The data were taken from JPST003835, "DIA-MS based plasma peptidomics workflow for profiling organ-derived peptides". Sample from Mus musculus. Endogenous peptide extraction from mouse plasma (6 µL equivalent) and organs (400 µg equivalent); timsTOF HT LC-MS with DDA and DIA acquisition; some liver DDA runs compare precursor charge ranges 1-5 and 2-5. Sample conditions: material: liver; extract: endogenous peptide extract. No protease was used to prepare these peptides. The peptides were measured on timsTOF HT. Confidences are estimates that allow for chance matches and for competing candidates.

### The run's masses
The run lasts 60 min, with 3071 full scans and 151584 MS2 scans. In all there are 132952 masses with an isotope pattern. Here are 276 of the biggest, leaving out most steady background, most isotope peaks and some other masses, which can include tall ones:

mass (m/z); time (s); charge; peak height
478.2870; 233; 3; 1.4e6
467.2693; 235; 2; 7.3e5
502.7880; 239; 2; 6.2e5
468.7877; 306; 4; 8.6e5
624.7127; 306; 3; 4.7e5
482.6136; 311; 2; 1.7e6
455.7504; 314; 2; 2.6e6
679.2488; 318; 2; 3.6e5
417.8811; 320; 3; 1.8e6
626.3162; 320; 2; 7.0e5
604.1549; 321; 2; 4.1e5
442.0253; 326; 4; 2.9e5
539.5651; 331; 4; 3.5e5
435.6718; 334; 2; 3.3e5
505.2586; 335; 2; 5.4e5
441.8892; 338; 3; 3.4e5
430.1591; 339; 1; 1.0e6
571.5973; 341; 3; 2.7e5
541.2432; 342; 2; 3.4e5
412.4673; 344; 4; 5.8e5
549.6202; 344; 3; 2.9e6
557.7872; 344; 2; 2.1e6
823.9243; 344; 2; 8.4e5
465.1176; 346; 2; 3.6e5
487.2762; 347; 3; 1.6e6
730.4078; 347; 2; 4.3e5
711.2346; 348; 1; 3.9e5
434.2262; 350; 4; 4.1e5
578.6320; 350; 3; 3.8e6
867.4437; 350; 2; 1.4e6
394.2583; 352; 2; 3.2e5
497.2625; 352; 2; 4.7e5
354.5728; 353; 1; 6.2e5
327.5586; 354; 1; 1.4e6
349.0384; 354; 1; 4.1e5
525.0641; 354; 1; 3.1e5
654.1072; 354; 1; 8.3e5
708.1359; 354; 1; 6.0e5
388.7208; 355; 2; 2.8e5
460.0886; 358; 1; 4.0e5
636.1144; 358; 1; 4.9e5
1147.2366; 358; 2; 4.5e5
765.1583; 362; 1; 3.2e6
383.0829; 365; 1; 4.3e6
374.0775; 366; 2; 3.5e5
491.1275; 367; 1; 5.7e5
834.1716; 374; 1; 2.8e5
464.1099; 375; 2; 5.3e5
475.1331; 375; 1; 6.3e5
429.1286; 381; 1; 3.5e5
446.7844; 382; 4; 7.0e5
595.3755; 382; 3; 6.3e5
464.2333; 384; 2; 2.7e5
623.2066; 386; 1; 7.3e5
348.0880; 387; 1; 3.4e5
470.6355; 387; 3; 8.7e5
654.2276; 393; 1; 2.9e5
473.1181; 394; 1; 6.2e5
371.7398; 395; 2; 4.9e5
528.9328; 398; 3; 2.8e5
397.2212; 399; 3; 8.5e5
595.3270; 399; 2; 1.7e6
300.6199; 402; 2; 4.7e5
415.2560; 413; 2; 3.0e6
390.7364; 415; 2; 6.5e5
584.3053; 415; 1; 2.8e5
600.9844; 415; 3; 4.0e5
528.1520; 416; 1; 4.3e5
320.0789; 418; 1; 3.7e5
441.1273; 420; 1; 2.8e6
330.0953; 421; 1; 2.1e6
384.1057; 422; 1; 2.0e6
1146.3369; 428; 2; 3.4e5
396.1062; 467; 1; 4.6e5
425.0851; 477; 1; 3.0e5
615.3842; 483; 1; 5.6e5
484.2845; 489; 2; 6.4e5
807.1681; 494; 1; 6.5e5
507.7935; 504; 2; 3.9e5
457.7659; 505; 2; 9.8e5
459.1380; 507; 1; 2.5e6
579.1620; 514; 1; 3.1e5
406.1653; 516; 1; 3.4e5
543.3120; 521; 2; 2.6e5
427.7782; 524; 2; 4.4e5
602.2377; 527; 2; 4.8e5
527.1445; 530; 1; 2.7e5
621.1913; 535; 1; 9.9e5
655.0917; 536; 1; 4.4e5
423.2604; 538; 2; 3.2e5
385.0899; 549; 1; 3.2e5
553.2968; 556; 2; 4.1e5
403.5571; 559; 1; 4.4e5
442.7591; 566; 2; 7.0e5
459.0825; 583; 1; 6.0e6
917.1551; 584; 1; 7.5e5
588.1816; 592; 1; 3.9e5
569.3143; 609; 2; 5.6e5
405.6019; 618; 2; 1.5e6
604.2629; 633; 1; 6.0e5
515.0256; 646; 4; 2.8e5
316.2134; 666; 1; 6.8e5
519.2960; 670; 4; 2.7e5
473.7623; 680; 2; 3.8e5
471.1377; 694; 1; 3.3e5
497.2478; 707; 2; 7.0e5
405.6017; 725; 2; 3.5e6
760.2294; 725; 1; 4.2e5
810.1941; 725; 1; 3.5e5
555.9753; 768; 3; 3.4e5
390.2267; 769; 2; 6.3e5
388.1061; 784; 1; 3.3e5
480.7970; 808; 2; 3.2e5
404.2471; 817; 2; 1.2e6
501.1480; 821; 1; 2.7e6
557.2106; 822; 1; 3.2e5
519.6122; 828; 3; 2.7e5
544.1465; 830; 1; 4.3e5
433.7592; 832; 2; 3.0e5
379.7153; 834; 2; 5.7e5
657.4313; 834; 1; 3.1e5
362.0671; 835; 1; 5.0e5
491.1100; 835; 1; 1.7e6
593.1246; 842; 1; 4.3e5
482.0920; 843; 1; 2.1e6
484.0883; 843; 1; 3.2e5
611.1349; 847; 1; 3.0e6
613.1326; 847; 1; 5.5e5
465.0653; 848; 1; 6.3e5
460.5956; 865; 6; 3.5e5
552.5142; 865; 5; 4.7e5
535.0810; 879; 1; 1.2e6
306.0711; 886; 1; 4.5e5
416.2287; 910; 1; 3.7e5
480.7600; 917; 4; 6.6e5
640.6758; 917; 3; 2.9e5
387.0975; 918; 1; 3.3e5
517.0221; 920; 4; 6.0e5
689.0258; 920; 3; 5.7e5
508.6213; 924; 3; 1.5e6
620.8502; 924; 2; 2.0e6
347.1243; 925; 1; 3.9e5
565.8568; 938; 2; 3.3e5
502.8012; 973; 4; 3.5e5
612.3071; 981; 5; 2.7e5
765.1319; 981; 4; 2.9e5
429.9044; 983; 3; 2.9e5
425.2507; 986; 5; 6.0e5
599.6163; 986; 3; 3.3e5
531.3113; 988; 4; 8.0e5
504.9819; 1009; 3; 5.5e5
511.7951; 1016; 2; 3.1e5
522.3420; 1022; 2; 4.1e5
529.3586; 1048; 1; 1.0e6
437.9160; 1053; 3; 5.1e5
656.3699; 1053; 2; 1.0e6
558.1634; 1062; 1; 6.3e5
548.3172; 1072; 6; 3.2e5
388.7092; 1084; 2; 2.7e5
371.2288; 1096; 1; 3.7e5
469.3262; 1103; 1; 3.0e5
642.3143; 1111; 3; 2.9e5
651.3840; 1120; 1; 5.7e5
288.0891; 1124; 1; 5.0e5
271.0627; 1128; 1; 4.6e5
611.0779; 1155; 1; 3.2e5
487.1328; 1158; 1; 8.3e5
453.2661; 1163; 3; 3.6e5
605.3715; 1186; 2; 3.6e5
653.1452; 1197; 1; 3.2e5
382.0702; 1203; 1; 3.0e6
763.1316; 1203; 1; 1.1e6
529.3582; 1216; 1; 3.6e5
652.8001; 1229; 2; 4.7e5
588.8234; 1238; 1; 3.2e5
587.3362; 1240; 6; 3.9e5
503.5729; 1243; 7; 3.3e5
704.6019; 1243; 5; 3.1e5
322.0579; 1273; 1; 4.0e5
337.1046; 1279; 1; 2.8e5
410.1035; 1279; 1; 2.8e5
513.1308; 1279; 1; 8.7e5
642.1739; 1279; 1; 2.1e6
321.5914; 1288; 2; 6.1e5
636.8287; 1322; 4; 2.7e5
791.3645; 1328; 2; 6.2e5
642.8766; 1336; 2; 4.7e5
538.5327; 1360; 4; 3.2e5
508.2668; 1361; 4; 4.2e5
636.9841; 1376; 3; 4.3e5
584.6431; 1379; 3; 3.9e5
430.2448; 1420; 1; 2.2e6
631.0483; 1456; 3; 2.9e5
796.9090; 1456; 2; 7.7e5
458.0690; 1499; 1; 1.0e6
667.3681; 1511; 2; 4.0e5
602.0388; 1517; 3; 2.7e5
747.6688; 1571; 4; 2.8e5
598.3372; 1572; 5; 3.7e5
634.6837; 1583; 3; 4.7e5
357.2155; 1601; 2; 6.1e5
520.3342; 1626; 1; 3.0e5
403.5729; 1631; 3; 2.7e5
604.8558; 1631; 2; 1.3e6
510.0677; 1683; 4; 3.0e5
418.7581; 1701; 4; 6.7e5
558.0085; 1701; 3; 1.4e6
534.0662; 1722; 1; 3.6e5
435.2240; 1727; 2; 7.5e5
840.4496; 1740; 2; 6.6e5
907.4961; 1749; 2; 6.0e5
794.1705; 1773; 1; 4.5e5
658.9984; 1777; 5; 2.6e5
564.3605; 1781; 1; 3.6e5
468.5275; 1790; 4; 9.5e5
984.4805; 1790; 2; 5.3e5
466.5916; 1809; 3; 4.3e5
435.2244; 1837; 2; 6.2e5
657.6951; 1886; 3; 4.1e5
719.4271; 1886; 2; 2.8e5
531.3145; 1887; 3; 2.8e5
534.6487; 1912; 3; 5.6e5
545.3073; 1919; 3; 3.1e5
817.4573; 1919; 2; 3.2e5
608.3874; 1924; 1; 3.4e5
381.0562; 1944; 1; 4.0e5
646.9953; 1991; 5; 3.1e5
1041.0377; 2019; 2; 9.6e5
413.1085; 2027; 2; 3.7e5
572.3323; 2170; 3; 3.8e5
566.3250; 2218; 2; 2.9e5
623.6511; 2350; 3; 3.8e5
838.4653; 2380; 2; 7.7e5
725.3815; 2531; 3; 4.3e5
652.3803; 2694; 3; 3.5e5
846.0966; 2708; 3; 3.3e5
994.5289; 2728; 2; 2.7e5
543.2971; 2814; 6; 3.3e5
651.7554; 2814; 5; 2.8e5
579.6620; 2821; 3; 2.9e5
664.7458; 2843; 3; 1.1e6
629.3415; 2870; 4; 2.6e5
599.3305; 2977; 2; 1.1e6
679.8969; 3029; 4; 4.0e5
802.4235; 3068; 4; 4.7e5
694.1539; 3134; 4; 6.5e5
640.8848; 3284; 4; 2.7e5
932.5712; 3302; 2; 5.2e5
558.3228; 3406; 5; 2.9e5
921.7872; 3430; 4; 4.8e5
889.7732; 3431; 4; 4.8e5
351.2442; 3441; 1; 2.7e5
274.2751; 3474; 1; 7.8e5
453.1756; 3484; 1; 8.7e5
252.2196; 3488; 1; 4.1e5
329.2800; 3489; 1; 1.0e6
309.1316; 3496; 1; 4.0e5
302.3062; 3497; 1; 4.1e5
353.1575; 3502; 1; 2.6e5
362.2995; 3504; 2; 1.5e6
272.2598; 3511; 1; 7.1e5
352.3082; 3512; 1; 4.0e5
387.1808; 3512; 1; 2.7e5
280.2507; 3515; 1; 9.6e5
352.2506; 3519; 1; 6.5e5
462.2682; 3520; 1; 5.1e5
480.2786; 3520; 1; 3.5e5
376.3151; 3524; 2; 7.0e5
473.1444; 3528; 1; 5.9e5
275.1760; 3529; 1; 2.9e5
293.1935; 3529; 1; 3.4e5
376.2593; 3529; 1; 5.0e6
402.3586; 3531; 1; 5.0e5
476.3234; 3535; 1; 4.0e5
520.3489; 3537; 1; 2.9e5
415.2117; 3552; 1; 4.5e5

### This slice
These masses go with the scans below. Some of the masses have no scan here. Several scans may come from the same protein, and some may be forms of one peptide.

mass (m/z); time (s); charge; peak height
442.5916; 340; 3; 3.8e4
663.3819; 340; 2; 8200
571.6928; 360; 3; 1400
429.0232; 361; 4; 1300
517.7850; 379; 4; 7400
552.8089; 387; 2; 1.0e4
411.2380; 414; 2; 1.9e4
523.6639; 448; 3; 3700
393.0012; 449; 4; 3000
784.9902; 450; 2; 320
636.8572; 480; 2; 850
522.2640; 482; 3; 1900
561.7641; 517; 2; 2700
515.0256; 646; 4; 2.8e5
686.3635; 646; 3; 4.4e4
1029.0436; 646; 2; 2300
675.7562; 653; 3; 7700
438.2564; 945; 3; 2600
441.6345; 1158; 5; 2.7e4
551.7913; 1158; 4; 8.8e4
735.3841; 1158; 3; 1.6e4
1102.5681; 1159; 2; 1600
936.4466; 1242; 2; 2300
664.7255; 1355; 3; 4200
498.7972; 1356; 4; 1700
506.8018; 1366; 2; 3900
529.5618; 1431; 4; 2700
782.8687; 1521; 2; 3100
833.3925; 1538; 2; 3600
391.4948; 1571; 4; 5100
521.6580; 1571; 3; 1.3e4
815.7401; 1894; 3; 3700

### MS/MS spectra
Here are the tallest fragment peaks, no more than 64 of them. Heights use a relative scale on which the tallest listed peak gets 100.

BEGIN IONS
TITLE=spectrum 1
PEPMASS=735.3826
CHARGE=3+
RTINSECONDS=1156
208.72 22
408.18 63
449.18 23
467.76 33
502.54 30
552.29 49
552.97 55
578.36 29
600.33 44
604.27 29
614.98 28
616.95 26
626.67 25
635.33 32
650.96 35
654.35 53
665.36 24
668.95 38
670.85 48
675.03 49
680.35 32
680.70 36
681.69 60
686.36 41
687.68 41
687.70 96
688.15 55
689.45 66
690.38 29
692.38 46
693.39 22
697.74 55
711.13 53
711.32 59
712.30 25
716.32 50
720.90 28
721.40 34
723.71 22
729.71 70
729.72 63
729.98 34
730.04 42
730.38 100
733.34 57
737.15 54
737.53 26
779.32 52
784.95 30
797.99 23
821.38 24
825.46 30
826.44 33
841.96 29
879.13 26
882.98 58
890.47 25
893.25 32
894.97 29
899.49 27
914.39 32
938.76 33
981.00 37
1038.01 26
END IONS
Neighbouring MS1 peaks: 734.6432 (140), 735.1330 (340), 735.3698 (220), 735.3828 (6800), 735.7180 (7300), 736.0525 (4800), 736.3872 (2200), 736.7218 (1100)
Possible sequences:
  (+42.01)-TTYNNKGPKPERGRFLHF	probable, 90%
From: 4-hydroxyphenylpyruvate dioxygenase (Hpd, P49429)
Interpreted peaks:
b3: 408.18
y17(3+): 687.70
y11(2+): 692.38
y12(2+): 720.90
y12(2+) isotope: 721.40
parent-NH3(3+): 729.71
y13(2+): 784.95
b7: 821.38
y14(2+): 841.96
y15-NH3(2+): 890.47
b15(2+): 894.97

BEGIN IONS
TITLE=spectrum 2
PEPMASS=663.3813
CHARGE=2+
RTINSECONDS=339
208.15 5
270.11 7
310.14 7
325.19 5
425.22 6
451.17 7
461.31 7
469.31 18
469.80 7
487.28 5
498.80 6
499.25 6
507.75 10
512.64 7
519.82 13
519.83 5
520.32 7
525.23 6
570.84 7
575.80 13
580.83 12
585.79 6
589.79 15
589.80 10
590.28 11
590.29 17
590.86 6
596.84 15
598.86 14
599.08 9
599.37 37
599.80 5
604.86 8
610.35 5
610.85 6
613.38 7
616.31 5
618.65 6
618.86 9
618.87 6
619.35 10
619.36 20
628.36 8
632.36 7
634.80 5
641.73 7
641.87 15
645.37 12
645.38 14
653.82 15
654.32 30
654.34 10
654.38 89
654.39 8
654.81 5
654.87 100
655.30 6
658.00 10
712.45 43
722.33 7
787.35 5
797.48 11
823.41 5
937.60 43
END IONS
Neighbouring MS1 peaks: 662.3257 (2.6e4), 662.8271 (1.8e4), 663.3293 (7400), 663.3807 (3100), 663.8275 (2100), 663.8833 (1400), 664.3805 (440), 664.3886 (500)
Possible sequences:
  EGTTPKPKRAAVA	probable, 90%
From: Large ribosomal subunit protein eL37 (Rpl37, Q9D823)
Interpreted peaks:
b3-H2O: 270.11
y9(2+): 469.31
y10(2+): 519.82
y12(2+): 598.86
b12(2+): 618.86
b12(2+) isotope: 619.35
parent-H2O(2+): 654.38
parent-NH3(2+): 654.87
y7: 712.45
y9: 937.60

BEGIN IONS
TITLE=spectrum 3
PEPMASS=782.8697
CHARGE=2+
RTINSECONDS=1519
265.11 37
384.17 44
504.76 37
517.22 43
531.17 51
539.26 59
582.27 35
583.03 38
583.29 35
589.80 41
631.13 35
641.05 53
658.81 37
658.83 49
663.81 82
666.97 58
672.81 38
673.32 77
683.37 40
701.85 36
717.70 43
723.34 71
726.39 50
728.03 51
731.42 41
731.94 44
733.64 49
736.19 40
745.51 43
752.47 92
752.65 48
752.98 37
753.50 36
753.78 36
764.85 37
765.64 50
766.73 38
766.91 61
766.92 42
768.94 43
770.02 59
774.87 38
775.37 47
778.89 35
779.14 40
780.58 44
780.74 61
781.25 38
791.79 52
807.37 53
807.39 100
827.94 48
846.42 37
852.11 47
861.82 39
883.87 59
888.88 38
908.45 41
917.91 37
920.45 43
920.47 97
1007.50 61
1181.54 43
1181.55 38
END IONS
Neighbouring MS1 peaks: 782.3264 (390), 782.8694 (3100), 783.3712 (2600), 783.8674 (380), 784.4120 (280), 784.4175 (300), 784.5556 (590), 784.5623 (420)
Possible sequences:
  PAHMLQEISSSYTT	probable, 90%
From: Acyl-CoA desaturase 1 (Scd1, P13516)
Interpreted peaks:
y3: 384.17
b10-NH3(2+): 539.26
b11-H2O(2+): 582.27
b12-H2O(2+): 663.81
b12(2+): 672.81
b13(2+): 723.34
b7: 807.37
b8: 920.47
b9: 1007.50
b11: 1181.55

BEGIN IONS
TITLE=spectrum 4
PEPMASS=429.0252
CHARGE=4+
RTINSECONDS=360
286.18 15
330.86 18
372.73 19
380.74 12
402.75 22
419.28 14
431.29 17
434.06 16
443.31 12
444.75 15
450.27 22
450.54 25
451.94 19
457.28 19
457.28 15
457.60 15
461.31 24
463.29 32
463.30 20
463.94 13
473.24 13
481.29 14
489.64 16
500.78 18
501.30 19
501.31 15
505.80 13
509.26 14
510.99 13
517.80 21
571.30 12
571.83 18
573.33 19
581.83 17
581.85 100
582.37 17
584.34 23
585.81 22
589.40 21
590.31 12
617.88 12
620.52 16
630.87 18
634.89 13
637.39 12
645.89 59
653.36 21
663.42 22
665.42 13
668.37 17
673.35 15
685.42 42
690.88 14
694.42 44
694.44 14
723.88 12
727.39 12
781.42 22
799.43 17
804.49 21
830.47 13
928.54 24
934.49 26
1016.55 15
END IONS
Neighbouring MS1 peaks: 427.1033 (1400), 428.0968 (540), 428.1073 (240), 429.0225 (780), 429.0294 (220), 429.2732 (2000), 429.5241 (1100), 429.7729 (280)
Possible sequences:
  VLLPKKTESQKVKSK	secure, 99%
From: Histone H2A.J (H2aj, Q8R1M2)
Interpreted peaks:
y7(2+): 402.75
y4: 461.31
y12(3+): 463.29
int. ESQK: 473.24
y9(2+): 517.80
y10-NH3(2+): 573.33
y10(2+): 581.85
y5: 589.40
b11-H2O(2+): 617.88
y11-NH3(2+): 637.39
y11(2+): 645.89
y12-H2O(2+): 685.42
y12(2+): 694.42
y7: 804.49

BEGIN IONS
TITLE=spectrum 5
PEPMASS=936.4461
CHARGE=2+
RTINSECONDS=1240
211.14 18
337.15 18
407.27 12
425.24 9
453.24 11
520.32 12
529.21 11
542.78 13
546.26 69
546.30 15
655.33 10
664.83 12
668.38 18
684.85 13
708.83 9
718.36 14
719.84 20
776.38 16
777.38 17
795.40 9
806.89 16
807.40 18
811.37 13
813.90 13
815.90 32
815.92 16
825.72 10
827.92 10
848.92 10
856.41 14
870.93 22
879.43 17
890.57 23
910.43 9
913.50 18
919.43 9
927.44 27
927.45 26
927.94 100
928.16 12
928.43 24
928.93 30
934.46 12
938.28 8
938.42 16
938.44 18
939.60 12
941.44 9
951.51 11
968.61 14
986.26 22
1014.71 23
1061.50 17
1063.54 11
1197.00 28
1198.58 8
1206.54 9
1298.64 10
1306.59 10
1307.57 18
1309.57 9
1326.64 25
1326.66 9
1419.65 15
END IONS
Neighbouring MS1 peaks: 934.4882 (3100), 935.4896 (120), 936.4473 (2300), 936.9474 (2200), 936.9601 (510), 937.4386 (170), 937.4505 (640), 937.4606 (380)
Possible sequences:
  (+42.01)-AEPLLTEHQHQPQTSN	probable, 90%
From: Protein HEXIM1 (Hexim1, Q8R409)
Interpreted peaks:
b4: 453.24
y5: 546.26
b13(2+): 776.38
y14-NH3(2+): 806.89
y7: 811.37
y15-H2O(2+): 870.93
parent-H2O(2+): 927.44
parent-NH3(2+): 927.94
b10: 1198.58
y11: 1306.59
b11: 1326.64
y12: 1419.65

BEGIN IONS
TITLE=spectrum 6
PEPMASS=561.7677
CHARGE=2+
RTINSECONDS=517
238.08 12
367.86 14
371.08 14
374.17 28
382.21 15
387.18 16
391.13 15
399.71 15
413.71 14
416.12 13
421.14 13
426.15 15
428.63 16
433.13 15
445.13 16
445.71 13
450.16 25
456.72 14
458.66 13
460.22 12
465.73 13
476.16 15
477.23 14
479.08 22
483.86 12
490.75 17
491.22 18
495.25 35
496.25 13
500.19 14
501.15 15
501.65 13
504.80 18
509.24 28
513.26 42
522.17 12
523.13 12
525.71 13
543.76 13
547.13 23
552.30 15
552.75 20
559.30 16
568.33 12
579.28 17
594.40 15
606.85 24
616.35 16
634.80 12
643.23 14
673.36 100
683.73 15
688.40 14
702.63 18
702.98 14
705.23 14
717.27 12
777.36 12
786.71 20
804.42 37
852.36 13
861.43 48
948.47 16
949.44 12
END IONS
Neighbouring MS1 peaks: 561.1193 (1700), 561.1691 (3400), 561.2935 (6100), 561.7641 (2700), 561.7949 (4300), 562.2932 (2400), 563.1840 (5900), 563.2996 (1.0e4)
Possible sequences:
  SSSGMGGRTPVS	secure, 99%
From: RNA binding motif protein, X-linked-like-1 (Rbmxl1, Q91VM5)
Interpreted peaks:
b5: 450.16
y10-H2O(2+): 465.73
b11(2+): 509.24
parent-H2O(2+): 552.75
y6: 616.35
y7: 673.36
y8: 804.42
y9: 861.43
y10: 948.47

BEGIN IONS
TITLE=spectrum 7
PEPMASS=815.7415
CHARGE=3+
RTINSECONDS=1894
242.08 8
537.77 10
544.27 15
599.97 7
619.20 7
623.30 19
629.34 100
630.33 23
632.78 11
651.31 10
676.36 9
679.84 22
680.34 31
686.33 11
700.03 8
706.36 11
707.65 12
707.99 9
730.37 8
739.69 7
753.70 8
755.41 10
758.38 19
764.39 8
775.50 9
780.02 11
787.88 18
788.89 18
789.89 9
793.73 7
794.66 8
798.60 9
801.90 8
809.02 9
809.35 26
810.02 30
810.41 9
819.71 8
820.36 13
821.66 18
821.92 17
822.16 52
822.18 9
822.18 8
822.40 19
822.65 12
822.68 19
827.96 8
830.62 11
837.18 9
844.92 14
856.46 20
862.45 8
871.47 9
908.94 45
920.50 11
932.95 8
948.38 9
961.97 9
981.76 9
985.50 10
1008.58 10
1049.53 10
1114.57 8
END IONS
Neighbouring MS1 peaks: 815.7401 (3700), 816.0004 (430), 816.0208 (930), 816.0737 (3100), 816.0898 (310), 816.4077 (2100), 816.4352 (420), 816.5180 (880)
Possible sequences:
  AFEEEQALRGNLTDLEPNGVRS	secure, 99%
From: 4-hydroxyphenylpyruvate dioxygenase (Hpd, P49429)
Interpreted peaks:
b9(2+): 537.77
y10(2+): 544.27
b11(2+): 623.30
y6: 629.34
b12(2+): 679.84
b12(2+) isotope: 680.34
y19(3+): 700.03
b13(2+): 730.37
y14-H2O(2+): 755.41
y7: 758.38
y14(2+): 764.39
b14(2+): 787.88
y16(2+): 856.46
y8: 871.47
b16(2+): 908.94
y17(2+): 920.50
y19(2+): 1049.53

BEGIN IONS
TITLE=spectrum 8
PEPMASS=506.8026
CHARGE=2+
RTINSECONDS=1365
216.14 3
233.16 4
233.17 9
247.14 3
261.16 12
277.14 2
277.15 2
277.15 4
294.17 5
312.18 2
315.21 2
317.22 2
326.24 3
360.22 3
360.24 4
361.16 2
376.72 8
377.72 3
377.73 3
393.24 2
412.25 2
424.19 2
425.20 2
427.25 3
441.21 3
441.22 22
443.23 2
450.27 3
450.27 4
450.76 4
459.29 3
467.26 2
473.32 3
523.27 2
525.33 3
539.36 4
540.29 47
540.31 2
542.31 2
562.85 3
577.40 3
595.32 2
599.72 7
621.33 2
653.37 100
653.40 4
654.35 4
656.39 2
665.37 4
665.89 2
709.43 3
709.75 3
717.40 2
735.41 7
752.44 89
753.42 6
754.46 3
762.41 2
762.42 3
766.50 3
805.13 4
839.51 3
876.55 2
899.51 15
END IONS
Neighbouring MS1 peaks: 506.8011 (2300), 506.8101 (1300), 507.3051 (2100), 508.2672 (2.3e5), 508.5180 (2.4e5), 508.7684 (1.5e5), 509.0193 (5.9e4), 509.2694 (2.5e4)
Possible sequences:
  LFVLVHRE	secure, 99%
From: Signal peptidase complex catalytic subunit SEC11A (Sec11a, Q9R0P6)
Interpreted peaks:
a2: 233.17
b2: 261.16
b3: 360.22
y6(2+): 376.72
y3-NH3: 424.19
y3: 441.22
y7(2+): 450.27
b4: 473.32
y4-NH3: 523.27
y4: 540.29
y5: 653.37
b6: 709.43
y6-NH3: 735.41
y6: 752.44
y7: 899.51

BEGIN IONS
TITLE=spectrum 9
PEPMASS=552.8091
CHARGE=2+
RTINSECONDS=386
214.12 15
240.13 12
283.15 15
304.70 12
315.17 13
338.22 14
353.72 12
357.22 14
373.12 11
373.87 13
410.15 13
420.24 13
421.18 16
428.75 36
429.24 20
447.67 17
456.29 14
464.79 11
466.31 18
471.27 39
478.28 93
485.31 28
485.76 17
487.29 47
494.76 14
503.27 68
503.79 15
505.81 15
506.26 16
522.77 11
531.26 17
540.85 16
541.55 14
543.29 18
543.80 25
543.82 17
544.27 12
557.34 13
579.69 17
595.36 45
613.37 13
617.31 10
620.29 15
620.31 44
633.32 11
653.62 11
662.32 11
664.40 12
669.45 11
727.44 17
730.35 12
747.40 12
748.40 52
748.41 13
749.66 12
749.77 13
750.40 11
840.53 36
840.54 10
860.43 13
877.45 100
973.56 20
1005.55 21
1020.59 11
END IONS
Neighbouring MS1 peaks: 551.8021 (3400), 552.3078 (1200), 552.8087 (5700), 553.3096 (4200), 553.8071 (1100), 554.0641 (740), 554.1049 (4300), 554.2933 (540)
Possible sequences:
  VKEKGGKLDM	secure, 99%
From: Acyl-CoA desaturase 1 (Scd1, P13516) (or a close relative)
Interpreted peaks:
int. EKG: 315.17
b3: 357.22
b9(2+): 478.28
b4: 485.31
y9-NH3(2+): 494.76
y9(2+): 503.27
y4: 506.26
parent-H2O(2+): 543.80
y6: 620.31
b7: 727.44
y7: 748.40
b8: 840.53
y8-NH3: 860.43
y8: 877.45
y9: 1005.55

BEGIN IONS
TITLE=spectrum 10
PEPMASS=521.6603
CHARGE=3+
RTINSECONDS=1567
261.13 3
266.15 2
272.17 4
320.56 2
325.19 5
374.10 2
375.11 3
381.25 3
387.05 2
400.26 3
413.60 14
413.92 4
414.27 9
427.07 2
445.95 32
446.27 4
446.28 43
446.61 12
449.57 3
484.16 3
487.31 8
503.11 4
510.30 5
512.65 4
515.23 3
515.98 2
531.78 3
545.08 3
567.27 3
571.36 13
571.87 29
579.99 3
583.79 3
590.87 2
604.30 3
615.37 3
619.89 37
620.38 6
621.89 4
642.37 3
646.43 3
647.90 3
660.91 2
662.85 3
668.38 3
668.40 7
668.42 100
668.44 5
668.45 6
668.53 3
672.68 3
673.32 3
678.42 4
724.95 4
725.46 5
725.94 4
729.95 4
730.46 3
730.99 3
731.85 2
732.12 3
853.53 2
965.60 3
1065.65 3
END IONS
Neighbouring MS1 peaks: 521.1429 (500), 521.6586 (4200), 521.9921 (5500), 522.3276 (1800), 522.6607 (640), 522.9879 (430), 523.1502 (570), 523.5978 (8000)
Possible sequences:
  NLPPPYKLRLVPR	probable, 90%
From: Cytochrome P450 2C44 (Cyp2c23, E9Q5K4)
Interpreted peaks:
y2: 272.17
b3: 325.19
y10(3+): 413.60
y11(3+): 445.95
y11(3+) isotope: 446.28
parent-NH3(3+): 515.98
y9(2+): 571.36
y10(2+): 619.89
y11(2+): 668.42
y12(2+): 724.95

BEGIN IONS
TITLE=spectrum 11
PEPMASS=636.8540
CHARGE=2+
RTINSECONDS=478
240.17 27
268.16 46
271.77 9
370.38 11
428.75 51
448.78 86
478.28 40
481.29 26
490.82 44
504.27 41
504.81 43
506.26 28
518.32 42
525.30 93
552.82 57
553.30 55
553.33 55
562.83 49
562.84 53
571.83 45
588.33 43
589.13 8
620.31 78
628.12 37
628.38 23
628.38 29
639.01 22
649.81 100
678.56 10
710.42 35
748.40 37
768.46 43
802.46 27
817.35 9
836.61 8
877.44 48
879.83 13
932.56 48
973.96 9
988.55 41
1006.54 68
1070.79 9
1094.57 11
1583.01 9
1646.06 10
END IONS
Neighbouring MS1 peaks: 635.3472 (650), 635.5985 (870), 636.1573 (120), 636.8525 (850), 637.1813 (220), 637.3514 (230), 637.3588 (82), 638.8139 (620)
Compared with scan 9, the neutral mass is about 168.09 Da heavier. The peaks in common include that scan's y4, y6, y7 and y8. Shifted by that mass: that scan's b3 to 525.30 (b5 here).
Possible sequences:
  PAVKEKGGKLDM	secure, 99%
From: Acyl-CoA desaturase 1 (Scd1, P13516) (or a close relative)
Interpreted peaks:
a3: 240.17
b3: 268.16
b10(2+): 504.81
y4: 506.26
b5: 525.30
b11-H2O(2+): 553.33
y11(2+): 588.33
y6: 620.31
b7: 710.42
y7: 748.40
y8: 877.44

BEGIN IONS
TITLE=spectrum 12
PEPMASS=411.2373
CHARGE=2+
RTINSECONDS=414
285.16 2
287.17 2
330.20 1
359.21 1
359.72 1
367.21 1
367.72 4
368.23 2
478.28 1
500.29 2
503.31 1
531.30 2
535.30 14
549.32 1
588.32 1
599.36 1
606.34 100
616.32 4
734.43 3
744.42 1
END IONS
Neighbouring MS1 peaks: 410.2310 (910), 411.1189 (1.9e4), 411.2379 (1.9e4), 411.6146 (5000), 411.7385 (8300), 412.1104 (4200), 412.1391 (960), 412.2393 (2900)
Possible sequences:
  SKAGRVFG	secure, 99%
From: Argininosuccinate lyase (Asl, Q91YI0)
Interpreted peaks:
b3: 287.17
y7(2+): 367.72
y4: 478.28
b5: 500.29
y5: 535.30
b6: 599.36
y6: 606.34
y7: 734.43

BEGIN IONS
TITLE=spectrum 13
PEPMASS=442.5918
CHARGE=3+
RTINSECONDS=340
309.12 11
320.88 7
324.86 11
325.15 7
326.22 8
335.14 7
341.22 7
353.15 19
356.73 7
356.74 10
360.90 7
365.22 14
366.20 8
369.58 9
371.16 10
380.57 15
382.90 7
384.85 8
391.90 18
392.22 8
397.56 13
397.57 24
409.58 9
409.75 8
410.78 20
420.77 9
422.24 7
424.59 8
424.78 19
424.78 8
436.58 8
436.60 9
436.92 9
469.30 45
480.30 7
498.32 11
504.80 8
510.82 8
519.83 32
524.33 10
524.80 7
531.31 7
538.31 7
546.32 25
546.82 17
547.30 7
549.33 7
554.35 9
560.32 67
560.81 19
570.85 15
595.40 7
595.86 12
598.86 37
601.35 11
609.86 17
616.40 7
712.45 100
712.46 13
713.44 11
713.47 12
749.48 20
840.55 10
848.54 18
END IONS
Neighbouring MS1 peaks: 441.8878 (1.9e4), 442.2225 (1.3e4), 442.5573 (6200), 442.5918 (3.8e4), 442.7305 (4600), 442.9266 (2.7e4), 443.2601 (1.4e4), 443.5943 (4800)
Same neutral mass as scan 2, at another charge and at about the same time. The peaks in common include scan 2's y7, y9(2+), y10(2+) and y12(2+).
Possible sequences:
  EGTTPKPKRAAVA	probable, 90%
From: Large ribosomal subunit protein eL37 (Rpl37, Q9D823)
Interpreted peaks:
y7(2+): 356.73
b4-H2O: 371.16
y11(3+): 380.57
y8(2+): 420.77
parent-H2O(3+): 436.58
y9(2+): 469.30
y10-H2O(2+): 510.82
y10(2+): 519.83
int. PKRAA: 524.33
b10-H2O(2+): 524.80
b11-H2O(2+): 560.32
b11-NH3(2+): 560.81
y12(2+): 598.86
b12-H2O(2+): 609.86
y7: 712.45
y8: 840.55

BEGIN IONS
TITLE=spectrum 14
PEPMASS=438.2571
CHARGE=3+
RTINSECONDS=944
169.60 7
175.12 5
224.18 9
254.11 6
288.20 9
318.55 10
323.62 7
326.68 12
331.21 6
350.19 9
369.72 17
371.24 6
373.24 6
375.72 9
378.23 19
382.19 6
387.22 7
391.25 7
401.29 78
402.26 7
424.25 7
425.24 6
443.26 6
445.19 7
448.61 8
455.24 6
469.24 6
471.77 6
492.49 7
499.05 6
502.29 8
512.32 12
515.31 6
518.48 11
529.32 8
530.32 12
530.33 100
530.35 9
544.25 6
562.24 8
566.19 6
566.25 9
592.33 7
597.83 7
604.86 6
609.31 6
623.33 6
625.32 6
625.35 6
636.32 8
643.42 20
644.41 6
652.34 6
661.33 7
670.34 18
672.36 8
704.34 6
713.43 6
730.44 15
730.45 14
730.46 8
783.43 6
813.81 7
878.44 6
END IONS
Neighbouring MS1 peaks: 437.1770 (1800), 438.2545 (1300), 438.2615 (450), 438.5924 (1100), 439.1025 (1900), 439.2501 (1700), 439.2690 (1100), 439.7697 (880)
Possible sequences:
  KKNPDSLELIR	secure, 99%
From: Argininosuccinate lyase (Asl, Q91YI0)
Interpreted peaks:
y2: 288.20
b3: 371.24
y3: 401.29
int. DSLE: 445.19
y8(2+): 471.77
y4-H2O: 512.32
y4: 530.33
y5: 643.42
b6-H2O: 652.34
b6: 670.34
y6-NH3: 713.43
y6: 730.44
b7: 783.43

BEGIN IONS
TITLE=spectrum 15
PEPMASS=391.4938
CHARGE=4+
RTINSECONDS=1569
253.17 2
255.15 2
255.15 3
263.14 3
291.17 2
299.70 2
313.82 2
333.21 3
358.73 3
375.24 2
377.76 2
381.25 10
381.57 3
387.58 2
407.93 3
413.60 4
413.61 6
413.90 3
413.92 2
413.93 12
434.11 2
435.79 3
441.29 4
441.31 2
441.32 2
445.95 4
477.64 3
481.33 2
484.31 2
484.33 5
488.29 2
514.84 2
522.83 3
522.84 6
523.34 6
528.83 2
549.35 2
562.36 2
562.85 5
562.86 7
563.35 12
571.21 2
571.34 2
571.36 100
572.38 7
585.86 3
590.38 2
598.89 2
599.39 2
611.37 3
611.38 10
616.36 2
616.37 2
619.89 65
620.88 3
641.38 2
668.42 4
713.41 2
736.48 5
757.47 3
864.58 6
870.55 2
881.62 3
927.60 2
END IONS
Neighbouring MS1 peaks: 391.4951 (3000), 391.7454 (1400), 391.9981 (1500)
The same neutral mass as scan 10, in a different charge state and at about the same time. Recurring here: scan 10's y9(2+), y10(2+), y10(3+), y11(2+) and y11(3+).
Possible sequences:
  NLPPPYKLRLVPR	secure, 99%
From: Cytochrome P450 2C44 (Cyp2c23, E9Q5K4)
Interpreted peaks:
y2-NH3: 255.15
y9(3+): 381.25
y10(3+): 413.60
y7(2+): 441.31
y11(3+): 445.95
y4: 484.33
y8(2+): 522.83
y9-NH3(2+): 562.85
y9(2+): 571.36
y10-NH3(2+): 611.38
y10(2+): 619.89
y11(2+): 668.42
y6-NH3: 736.48
y7-NH3: 864.58
y7: 881.62

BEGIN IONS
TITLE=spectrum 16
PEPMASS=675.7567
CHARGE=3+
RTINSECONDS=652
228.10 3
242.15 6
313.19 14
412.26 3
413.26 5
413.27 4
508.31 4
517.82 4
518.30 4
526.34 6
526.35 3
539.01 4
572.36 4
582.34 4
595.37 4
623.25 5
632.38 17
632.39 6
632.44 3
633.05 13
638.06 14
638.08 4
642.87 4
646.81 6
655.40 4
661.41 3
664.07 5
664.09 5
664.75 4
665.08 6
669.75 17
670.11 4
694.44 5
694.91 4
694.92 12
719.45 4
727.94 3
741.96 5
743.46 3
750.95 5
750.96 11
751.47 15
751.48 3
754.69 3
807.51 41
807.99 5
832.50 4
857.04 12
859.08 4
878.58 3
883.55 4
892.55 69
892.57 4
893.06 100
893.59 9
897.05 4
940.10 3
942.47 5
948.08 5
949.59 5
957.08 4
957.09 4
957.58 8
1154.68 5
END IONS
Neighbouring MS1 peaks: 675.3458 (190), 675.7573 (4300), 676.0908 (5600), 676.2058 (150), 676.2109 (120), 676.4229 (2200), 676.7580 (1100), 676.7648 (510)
Possible sequences:
  IQAVLLPKKTESQKVKSK	probable, 90%
From: Histone H2A.J (H2aj, Q8R1M2)
Interpreted peaks:
b2: 242.15
b3: 313.19
b4: 412.26
b5-NH3: 508.31
y17(3+): 638.06
parent-H2O(3+): 669.75
y13-H2O(2+): 741.96
y13(2+): 750.96
y13(2+) isotope: 751.47
y14(2+): 807.51
b15(2+): 832.50
y15(2+): 857.04
y16-H2O(2+): 883.55
y16(2+): 892.55
y16(2+) isotope: 893.06
y17-NH3(2+): 948.08

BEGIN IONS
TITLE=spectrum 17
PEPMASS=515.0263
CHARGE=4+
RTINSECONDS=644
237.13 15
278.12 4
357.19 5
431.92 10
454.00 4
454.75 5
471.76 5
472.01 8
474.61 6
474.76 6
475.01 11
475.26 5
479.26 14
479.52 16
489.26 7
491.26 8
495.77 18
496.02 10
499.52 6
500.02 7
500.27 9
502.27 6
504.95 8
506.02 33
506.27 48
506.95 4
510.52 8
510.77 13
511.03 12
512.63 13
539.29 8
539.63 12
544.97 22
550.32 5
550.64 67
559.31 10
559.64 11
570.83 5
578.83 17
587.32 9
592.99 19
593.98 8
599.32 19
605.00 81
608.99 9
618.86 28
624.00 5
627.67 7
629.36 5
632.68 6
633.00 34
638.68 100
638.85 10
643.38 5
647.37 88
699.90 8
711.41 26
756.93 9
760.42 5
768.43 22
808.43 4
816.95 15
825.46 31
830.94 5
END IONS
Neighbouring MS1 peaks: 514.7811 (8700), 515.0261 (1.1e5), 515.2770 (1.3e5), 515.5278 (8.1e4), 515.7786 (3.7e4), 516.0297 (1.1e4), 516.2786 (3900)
Against scan 1, this peptide measures about 147.05 Da lighter. Shifted by that mass, divided by the ion's charge: that scan's y11(2+) to 618.86 (y10(2+) here), y12(2+) to 647.37 (y11(2+) here), y13(2+) to 711.41 (y12(2+) here), y14(2+) to 768.43 (y13(2+) here), y17(3+) to 638.68 (y16(3+) here).
Possible sequences:
  (+42.01)-TTYNNKGPKPERGRFLH	secure, 99%
From: 4-hydroxyphenylpyruvate dioxygenase (Hpd, P49429)
Interpreted peaks:
int. YN: 278.12
int. NNK: 357.19
y11(3+): 431.92
y15(4+): 454.00
y12(3+): 474.61
y16(4+): 479.26
y16(4+) isotope: 479.52
parent-H2O(4+): 510.52
parent-H2O(4+) isotope: 510.77
parent-H2O(4+) 2nd isotope: 511.03
y13(3+): 512.63
y14(3+): 550.64
y15(3+): 605.00
y10(2+): 618.86
y5: 629.36
y16(3+): 638.68
y11-NH3(2+): 638.85
y11(2+): 647.37
y12(2+): 711.41
y13(2+): 768.43
y14-NH3(2+): 816.95
y14(2+): 825.46

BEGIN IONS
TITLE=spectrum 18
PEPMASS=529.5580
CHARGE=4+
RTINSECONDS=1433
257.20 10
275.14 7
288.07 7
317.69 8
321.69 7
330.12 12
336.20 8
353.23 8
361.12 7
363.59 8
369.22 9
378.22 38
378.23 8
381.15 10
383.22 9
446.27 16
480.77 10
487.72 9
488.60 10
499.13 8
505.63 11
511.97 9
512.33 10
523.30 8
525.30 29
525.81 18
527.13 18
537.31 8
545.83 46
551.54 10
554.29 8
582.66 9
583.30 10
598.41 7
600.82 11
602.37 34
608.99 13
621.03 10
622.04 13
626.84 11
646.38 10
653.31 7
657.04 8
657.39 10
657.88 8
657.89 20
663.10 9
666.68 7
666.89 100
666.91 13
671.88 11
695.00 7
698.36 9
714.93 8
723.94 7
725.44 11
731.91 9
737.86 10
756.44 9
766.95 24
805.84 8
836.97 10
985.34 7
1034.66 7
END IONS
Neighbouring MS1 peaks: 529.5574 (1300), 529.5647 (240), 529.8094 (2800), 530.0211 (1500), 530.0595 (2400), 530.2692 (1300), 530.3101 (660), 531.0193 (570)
Possible sequences:
  KKNPDSLELIRSKAGRVFG	probable, 90%
From: Argininosuccinate lyase (Asl, Q91YI0)
Interpreted peaks:
b2: 257.20
b3-H2O: 353.23
b7-H2O(2+): 383.22
y9-NH3(2+): 480.77
parent-NH3(4+): 525.30
y10-NH3(2+): 537.31
y10(2+): 545.83
y11(2+): 602.37
b6-NH3: 653.31
y12-H2O(2+): 657.88
y12(2+): 666.89
y13-NH3(2+): 714.93
y14(2+): 766.95

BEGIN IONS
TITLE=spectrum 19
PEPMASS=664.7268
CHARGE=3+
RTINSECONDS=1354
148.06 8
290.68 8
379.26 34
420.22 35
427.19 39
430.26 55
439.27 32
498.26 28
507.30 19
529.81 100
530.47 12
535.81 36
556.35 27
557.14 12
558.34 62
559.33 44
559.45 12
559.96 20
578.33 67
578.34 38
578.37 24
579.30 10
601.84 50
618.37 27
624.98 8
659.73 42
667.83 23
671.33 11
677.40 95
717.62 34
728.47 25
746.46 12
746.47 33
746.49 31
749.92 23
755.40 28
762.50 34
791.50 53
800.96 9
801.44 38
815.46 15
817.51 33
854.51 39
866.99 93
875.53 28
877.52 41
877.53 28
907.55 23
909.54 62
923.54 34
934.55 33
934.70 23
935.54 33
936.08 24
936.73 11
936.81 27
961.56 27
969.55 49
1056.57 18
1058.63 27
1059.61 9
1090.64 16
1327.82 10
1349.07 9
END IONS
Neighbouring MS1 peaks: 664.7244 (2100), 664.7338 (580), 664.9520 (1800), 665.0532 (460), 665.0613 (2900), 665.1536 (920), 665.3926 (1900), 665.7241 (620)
Possible sequences:
  AGPRPVVLSGPSGAGKSTLLK	secure, 99%
From: Guanylate kinase (Guk1, Q64520)
Interpreted peaks:
b9-H2O(2+): 430.26
b9(2+): 439.27
b11-H2O(2+): 507.30
y11(2+): 529.81
b6: 578.34
y13(2+): 601.84
b7: 677.40
y7-H2O: 728.47
y7: 746.47
b18-H2O(2+): 801.44
y8: 817.51
b19(2+): 866.99
b9: 877.53
b20(2+): 923.54
b10: 934.55
b10 isotope: 935.54
y10: 961.56
y11: 1058.63

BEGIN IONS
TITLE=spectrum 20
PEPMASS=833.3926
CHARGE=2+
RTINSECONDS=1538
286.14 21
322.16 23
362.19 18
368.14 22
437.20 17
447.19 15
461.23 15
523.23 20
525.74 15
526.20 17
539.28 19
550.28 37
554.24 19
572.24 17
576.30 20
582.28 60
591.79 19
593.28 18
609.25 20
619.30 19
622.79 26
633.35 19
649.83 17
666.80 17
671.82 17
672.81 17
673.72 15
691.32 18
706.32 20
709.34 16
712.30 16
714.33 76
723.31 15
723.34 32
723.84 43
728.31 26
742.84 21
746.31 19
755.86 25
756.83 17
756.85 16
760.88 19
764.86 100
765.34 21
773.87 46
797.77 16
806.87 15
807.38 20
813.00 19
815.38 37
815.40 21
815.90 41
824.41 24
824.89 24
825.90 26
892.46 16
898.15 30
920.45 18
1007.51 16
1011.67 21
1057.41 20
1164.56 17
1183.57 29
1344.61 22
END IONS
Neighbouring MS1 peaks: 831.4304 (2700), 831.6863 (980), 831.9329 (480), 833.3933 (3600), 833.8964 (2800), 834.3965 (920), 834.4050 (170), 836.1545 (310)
Relative to scan 3, this peptide measures about 101.05 Da heavier. The peaks in common include scan 3's b7, b8, b9, b12(2+) and b13(2+).
Possible sequences:
  PAHMLQEISSSYTTT	secure, 99%
From: Acyl-CoA desaturase 1 (Scd1, P13516)
Interpreted peaks:
y3: 322.16
b4: 437.20
b5: 550.28
y5-H2O: 554.24
y5: 572.24
b11-H2O(2+): 582.28
b12(2+): 672.81
b13-H2O(2+): 714.33
b13(2+): 723.34
b13(2+) isotope: 723.84
y7-H2O: 728.31
y7: 746.31
b14-H2O(2+): 764.86
b14-NH3(2+): 765.34
b14(2+): 773.87
b7: 807.38
parent-NH3(2+): 824.89
a8: 892.46
b8: 920.45
b9: 1007.51
b11-NH3: 1164.56
b12: 1344.61

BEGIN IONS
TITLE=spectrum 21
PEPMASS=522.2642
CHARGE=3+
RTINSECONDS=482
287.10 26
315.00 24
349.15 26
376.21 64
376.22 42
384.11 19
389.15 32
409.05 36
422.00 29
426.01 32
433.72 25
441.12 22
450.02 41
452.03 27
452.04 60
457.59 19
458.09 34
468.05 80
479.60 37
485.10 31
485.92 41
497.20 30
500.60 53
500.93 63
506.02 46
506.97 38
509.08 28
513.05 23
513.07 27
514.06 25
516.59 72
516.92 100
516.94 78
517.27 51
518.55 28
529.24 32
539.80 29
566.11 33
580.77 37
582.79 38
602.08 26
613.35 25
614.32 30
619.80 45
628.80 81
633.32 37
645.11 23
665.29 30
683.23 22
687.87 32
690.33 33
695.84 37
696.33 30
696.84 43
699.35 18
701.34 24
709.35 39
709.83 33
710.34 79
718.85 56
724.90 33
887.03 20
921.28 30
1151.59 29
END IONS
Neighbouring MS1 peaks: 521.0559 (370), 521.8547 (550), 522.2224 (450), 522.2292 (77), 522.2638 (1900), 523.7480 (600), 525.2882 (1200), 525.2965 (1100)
Possible sequences:
  KGDNNAVDDRGLYK	probable, 90%
From: Signal peptidase complex catalytic subunit SEC11A (Sec11a, Q9R0P6)
Interpreted peaks:
y6(2+): 376.21
y7(2+): 433.72
parent-NH3(3+): 516.59
parent-NH3(3+) isotope: 516.92
b5: 529.24
b12-NH3(2+): 619.80
y12(2+): 690.33
b7: 699.35
b13-NH3(2+): 701.34
b13(2+): 709.83
y13-NH3(2+): 710.34
y13(2+): 718.85

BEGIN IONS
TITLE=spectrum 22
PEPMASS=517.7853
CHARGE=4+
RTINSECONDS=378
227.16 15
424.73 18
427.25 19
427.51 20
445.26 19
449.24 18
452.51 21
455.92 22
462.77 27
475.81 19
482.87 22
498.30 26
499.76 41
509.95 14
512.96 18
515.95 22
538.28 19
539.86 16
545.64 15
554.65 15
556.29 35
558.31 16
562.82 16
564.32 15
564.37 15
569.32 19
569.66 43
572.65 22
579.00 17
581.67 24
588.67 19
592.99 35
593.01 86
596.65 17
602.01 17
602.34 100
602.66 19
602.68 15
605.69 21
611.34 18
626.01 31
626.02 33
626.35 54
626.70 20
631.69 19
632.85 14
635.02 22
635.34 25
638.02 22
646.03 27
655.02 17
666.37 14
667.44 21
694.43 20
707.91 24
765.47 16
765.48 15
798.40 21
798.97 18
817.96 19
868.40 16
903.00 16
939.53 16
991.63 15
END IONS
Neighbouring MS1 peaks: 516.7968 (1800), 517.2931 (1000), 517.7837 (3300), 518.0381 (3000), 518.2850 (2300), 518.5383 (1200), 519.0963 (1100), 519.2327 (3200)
Possible sequences: no confident match

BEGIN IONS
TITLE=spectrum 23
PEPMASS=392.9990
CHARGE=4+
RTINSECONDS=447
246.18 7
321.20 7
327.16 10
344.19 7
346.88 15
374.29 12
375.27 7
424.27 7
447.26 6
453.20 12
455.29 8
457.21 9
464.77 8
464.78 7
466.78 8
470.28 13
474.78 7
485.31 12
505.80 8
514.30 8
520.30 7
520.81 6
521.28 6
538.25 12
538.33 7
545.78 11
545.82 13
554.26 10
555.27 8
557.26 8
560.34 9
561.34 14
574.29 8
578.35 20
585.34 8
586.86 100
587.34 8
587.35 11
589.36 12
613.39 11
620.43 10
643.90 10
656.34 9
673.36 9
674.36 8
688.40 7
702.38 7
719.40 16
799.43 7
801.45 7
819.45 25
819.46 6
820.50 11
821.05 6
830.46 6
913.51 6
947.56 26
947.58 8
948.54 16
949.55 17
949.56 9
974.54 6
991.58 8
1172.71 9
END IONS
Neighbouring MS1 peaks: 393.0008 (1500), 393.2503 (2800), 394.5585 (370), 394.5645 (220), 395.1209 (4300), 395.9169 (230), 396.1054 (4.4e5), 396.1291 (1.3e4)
Possible sequences:
  AVLLPKKTESQKVK	probable, 90%
From: Histone H2A.J (H2aj, Q8R1M2)
Interpreted peaks:
y2: 246.18
int. SQK: 344.19
y4-NH3: 485.31
y9(2+): 538.33
y10-NH3(2+): 578.35
y10(2+): 586.86
y5: 589.36
y7-H2O: 801.45
y7: 819.46
y8: 947.56
y10: 1172.71

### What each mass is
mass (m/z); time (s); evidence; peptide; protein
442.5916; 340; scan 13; EGTTPKPKRAAVA; Rpl37
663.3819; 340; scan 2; EGTTPKPKRAAVA; Rpl37
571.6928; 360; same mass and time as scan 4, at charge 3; VLLPKKTESQKVKSK; H2aj
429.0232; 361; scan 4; VLLPKKTESQKVKSK; H2aj
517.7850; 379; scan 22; unassigned; -
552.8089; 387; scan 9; VKEKGGKLDM; Scd1 (or a close relative)
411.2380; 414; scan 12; SKAGRVFG; Asl
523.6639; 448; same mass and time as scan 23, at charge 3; AVLLPKKTESQKVK; H2aj
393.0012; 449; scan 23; AVLLPKKTESQKVK; H2aj
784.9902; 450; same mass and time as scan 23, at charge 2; AVLLPKKTESQKVK; H2aj
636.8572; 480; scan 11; PAVKEKGGKLDM; Scd1 (or a close relative)
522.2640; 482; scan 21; KGDNNAVDDRGLYK; Sec11a
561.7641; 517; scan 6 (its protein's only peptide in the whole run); SSSGMGGRTPVS; Rbmxl1 (rests on one peptide)
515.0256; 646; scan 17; (+42.01)-TTYNNKGPKPERGRFLH; Hpd
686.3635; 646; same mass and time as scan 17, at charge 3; (+42.01)-TTYNNKGPKPERGRFLH; Hpd
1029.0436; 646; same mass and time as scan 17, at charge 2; (+42.01)-TTYNNKGPKPERGRFLH; Hpd
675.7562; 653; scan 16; IQAVLLPKKTESQKVKSK; H2aj
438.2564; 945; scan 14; KKNPDSLELIR; Asl
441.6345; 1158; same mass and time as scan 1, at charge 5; (+42.01)-TTYNNKGPKPERGRFLHF; Hpd
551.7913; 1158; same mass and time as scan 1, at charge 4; (+42.01)-TTYNNKGPKPERGRFLHF; Hpd
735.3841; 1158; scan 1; (+42.01)-TTYNNKGPKPERGRFLHF; Hpd
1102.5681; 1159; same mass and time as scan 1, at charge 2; (+42.01)-TTYNNKGPKPERGRFLHF; Hpd
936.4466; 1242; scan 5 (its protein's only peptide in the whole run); (+42.01)-AEPLLTEHQHQPQTSN; Hexim1 (rests on one peptide)
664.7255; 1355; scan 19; AGPRPVVLSGPSGAGKSTLLK; Guk1
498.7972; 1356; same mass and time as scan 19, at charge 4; AGPRPVVLSGPSGAGKSTLLK; Guk1
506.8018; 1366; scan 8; LFVLVHRE; Sec11a
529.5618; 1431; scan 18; KKNPDSLELIRSKAGRVFG; Asl
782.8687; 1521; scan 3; PAHMLQEISSSYTT; Scd1
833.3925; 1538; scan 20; PAHMLQEISSSYTTT; Scd1
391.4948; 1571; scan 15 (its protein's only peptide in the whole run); NLPPPYKLRLVPR; Cyp2c23 (rests on one peptide)
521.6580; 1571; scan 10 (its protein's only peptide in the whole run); NLPPPYKLRLVPR; Cyp2c23 (rests on one peptide)
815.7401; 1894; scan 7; AFEEEQALRGNLTDLEPNGVRS; Hpd

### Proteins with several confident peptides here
- Scans 1, 7 and 17: 3 peptides of 4-hydroxyphenylpyruvate dioxygenase (Hpd, P49429). These scans cover residues 2-19 and 370-391 of its 393 residues.
- Scans 3, 9, 11 and 20: 4 peptides of Acyl-CoA desaturase 1 (Scd1, P13516). These scans cover residues 2-16 and 187-198 of its 355 residues. 2 of the peptides could also come from a close relative.
- Scans 4, 16 and 23: 3 peptides of Histone H2A.J (H2aj, Q8R1M2). These scans cover residues 112-129 of its 129 residues.
- Scans 8 and 21: 2 peptides of Signal peptidase complex catalytic subunit SEC11A (Sec11a, Q9R0P6). These scans cover residues 114-127 and 172-179 of its 179 residues.
- Scans 12, 14 and 18: 3 peptides of Argininosuccinate lyase (Asl, Q91YI0). These scans cover residues 287-305 of its 464 residues.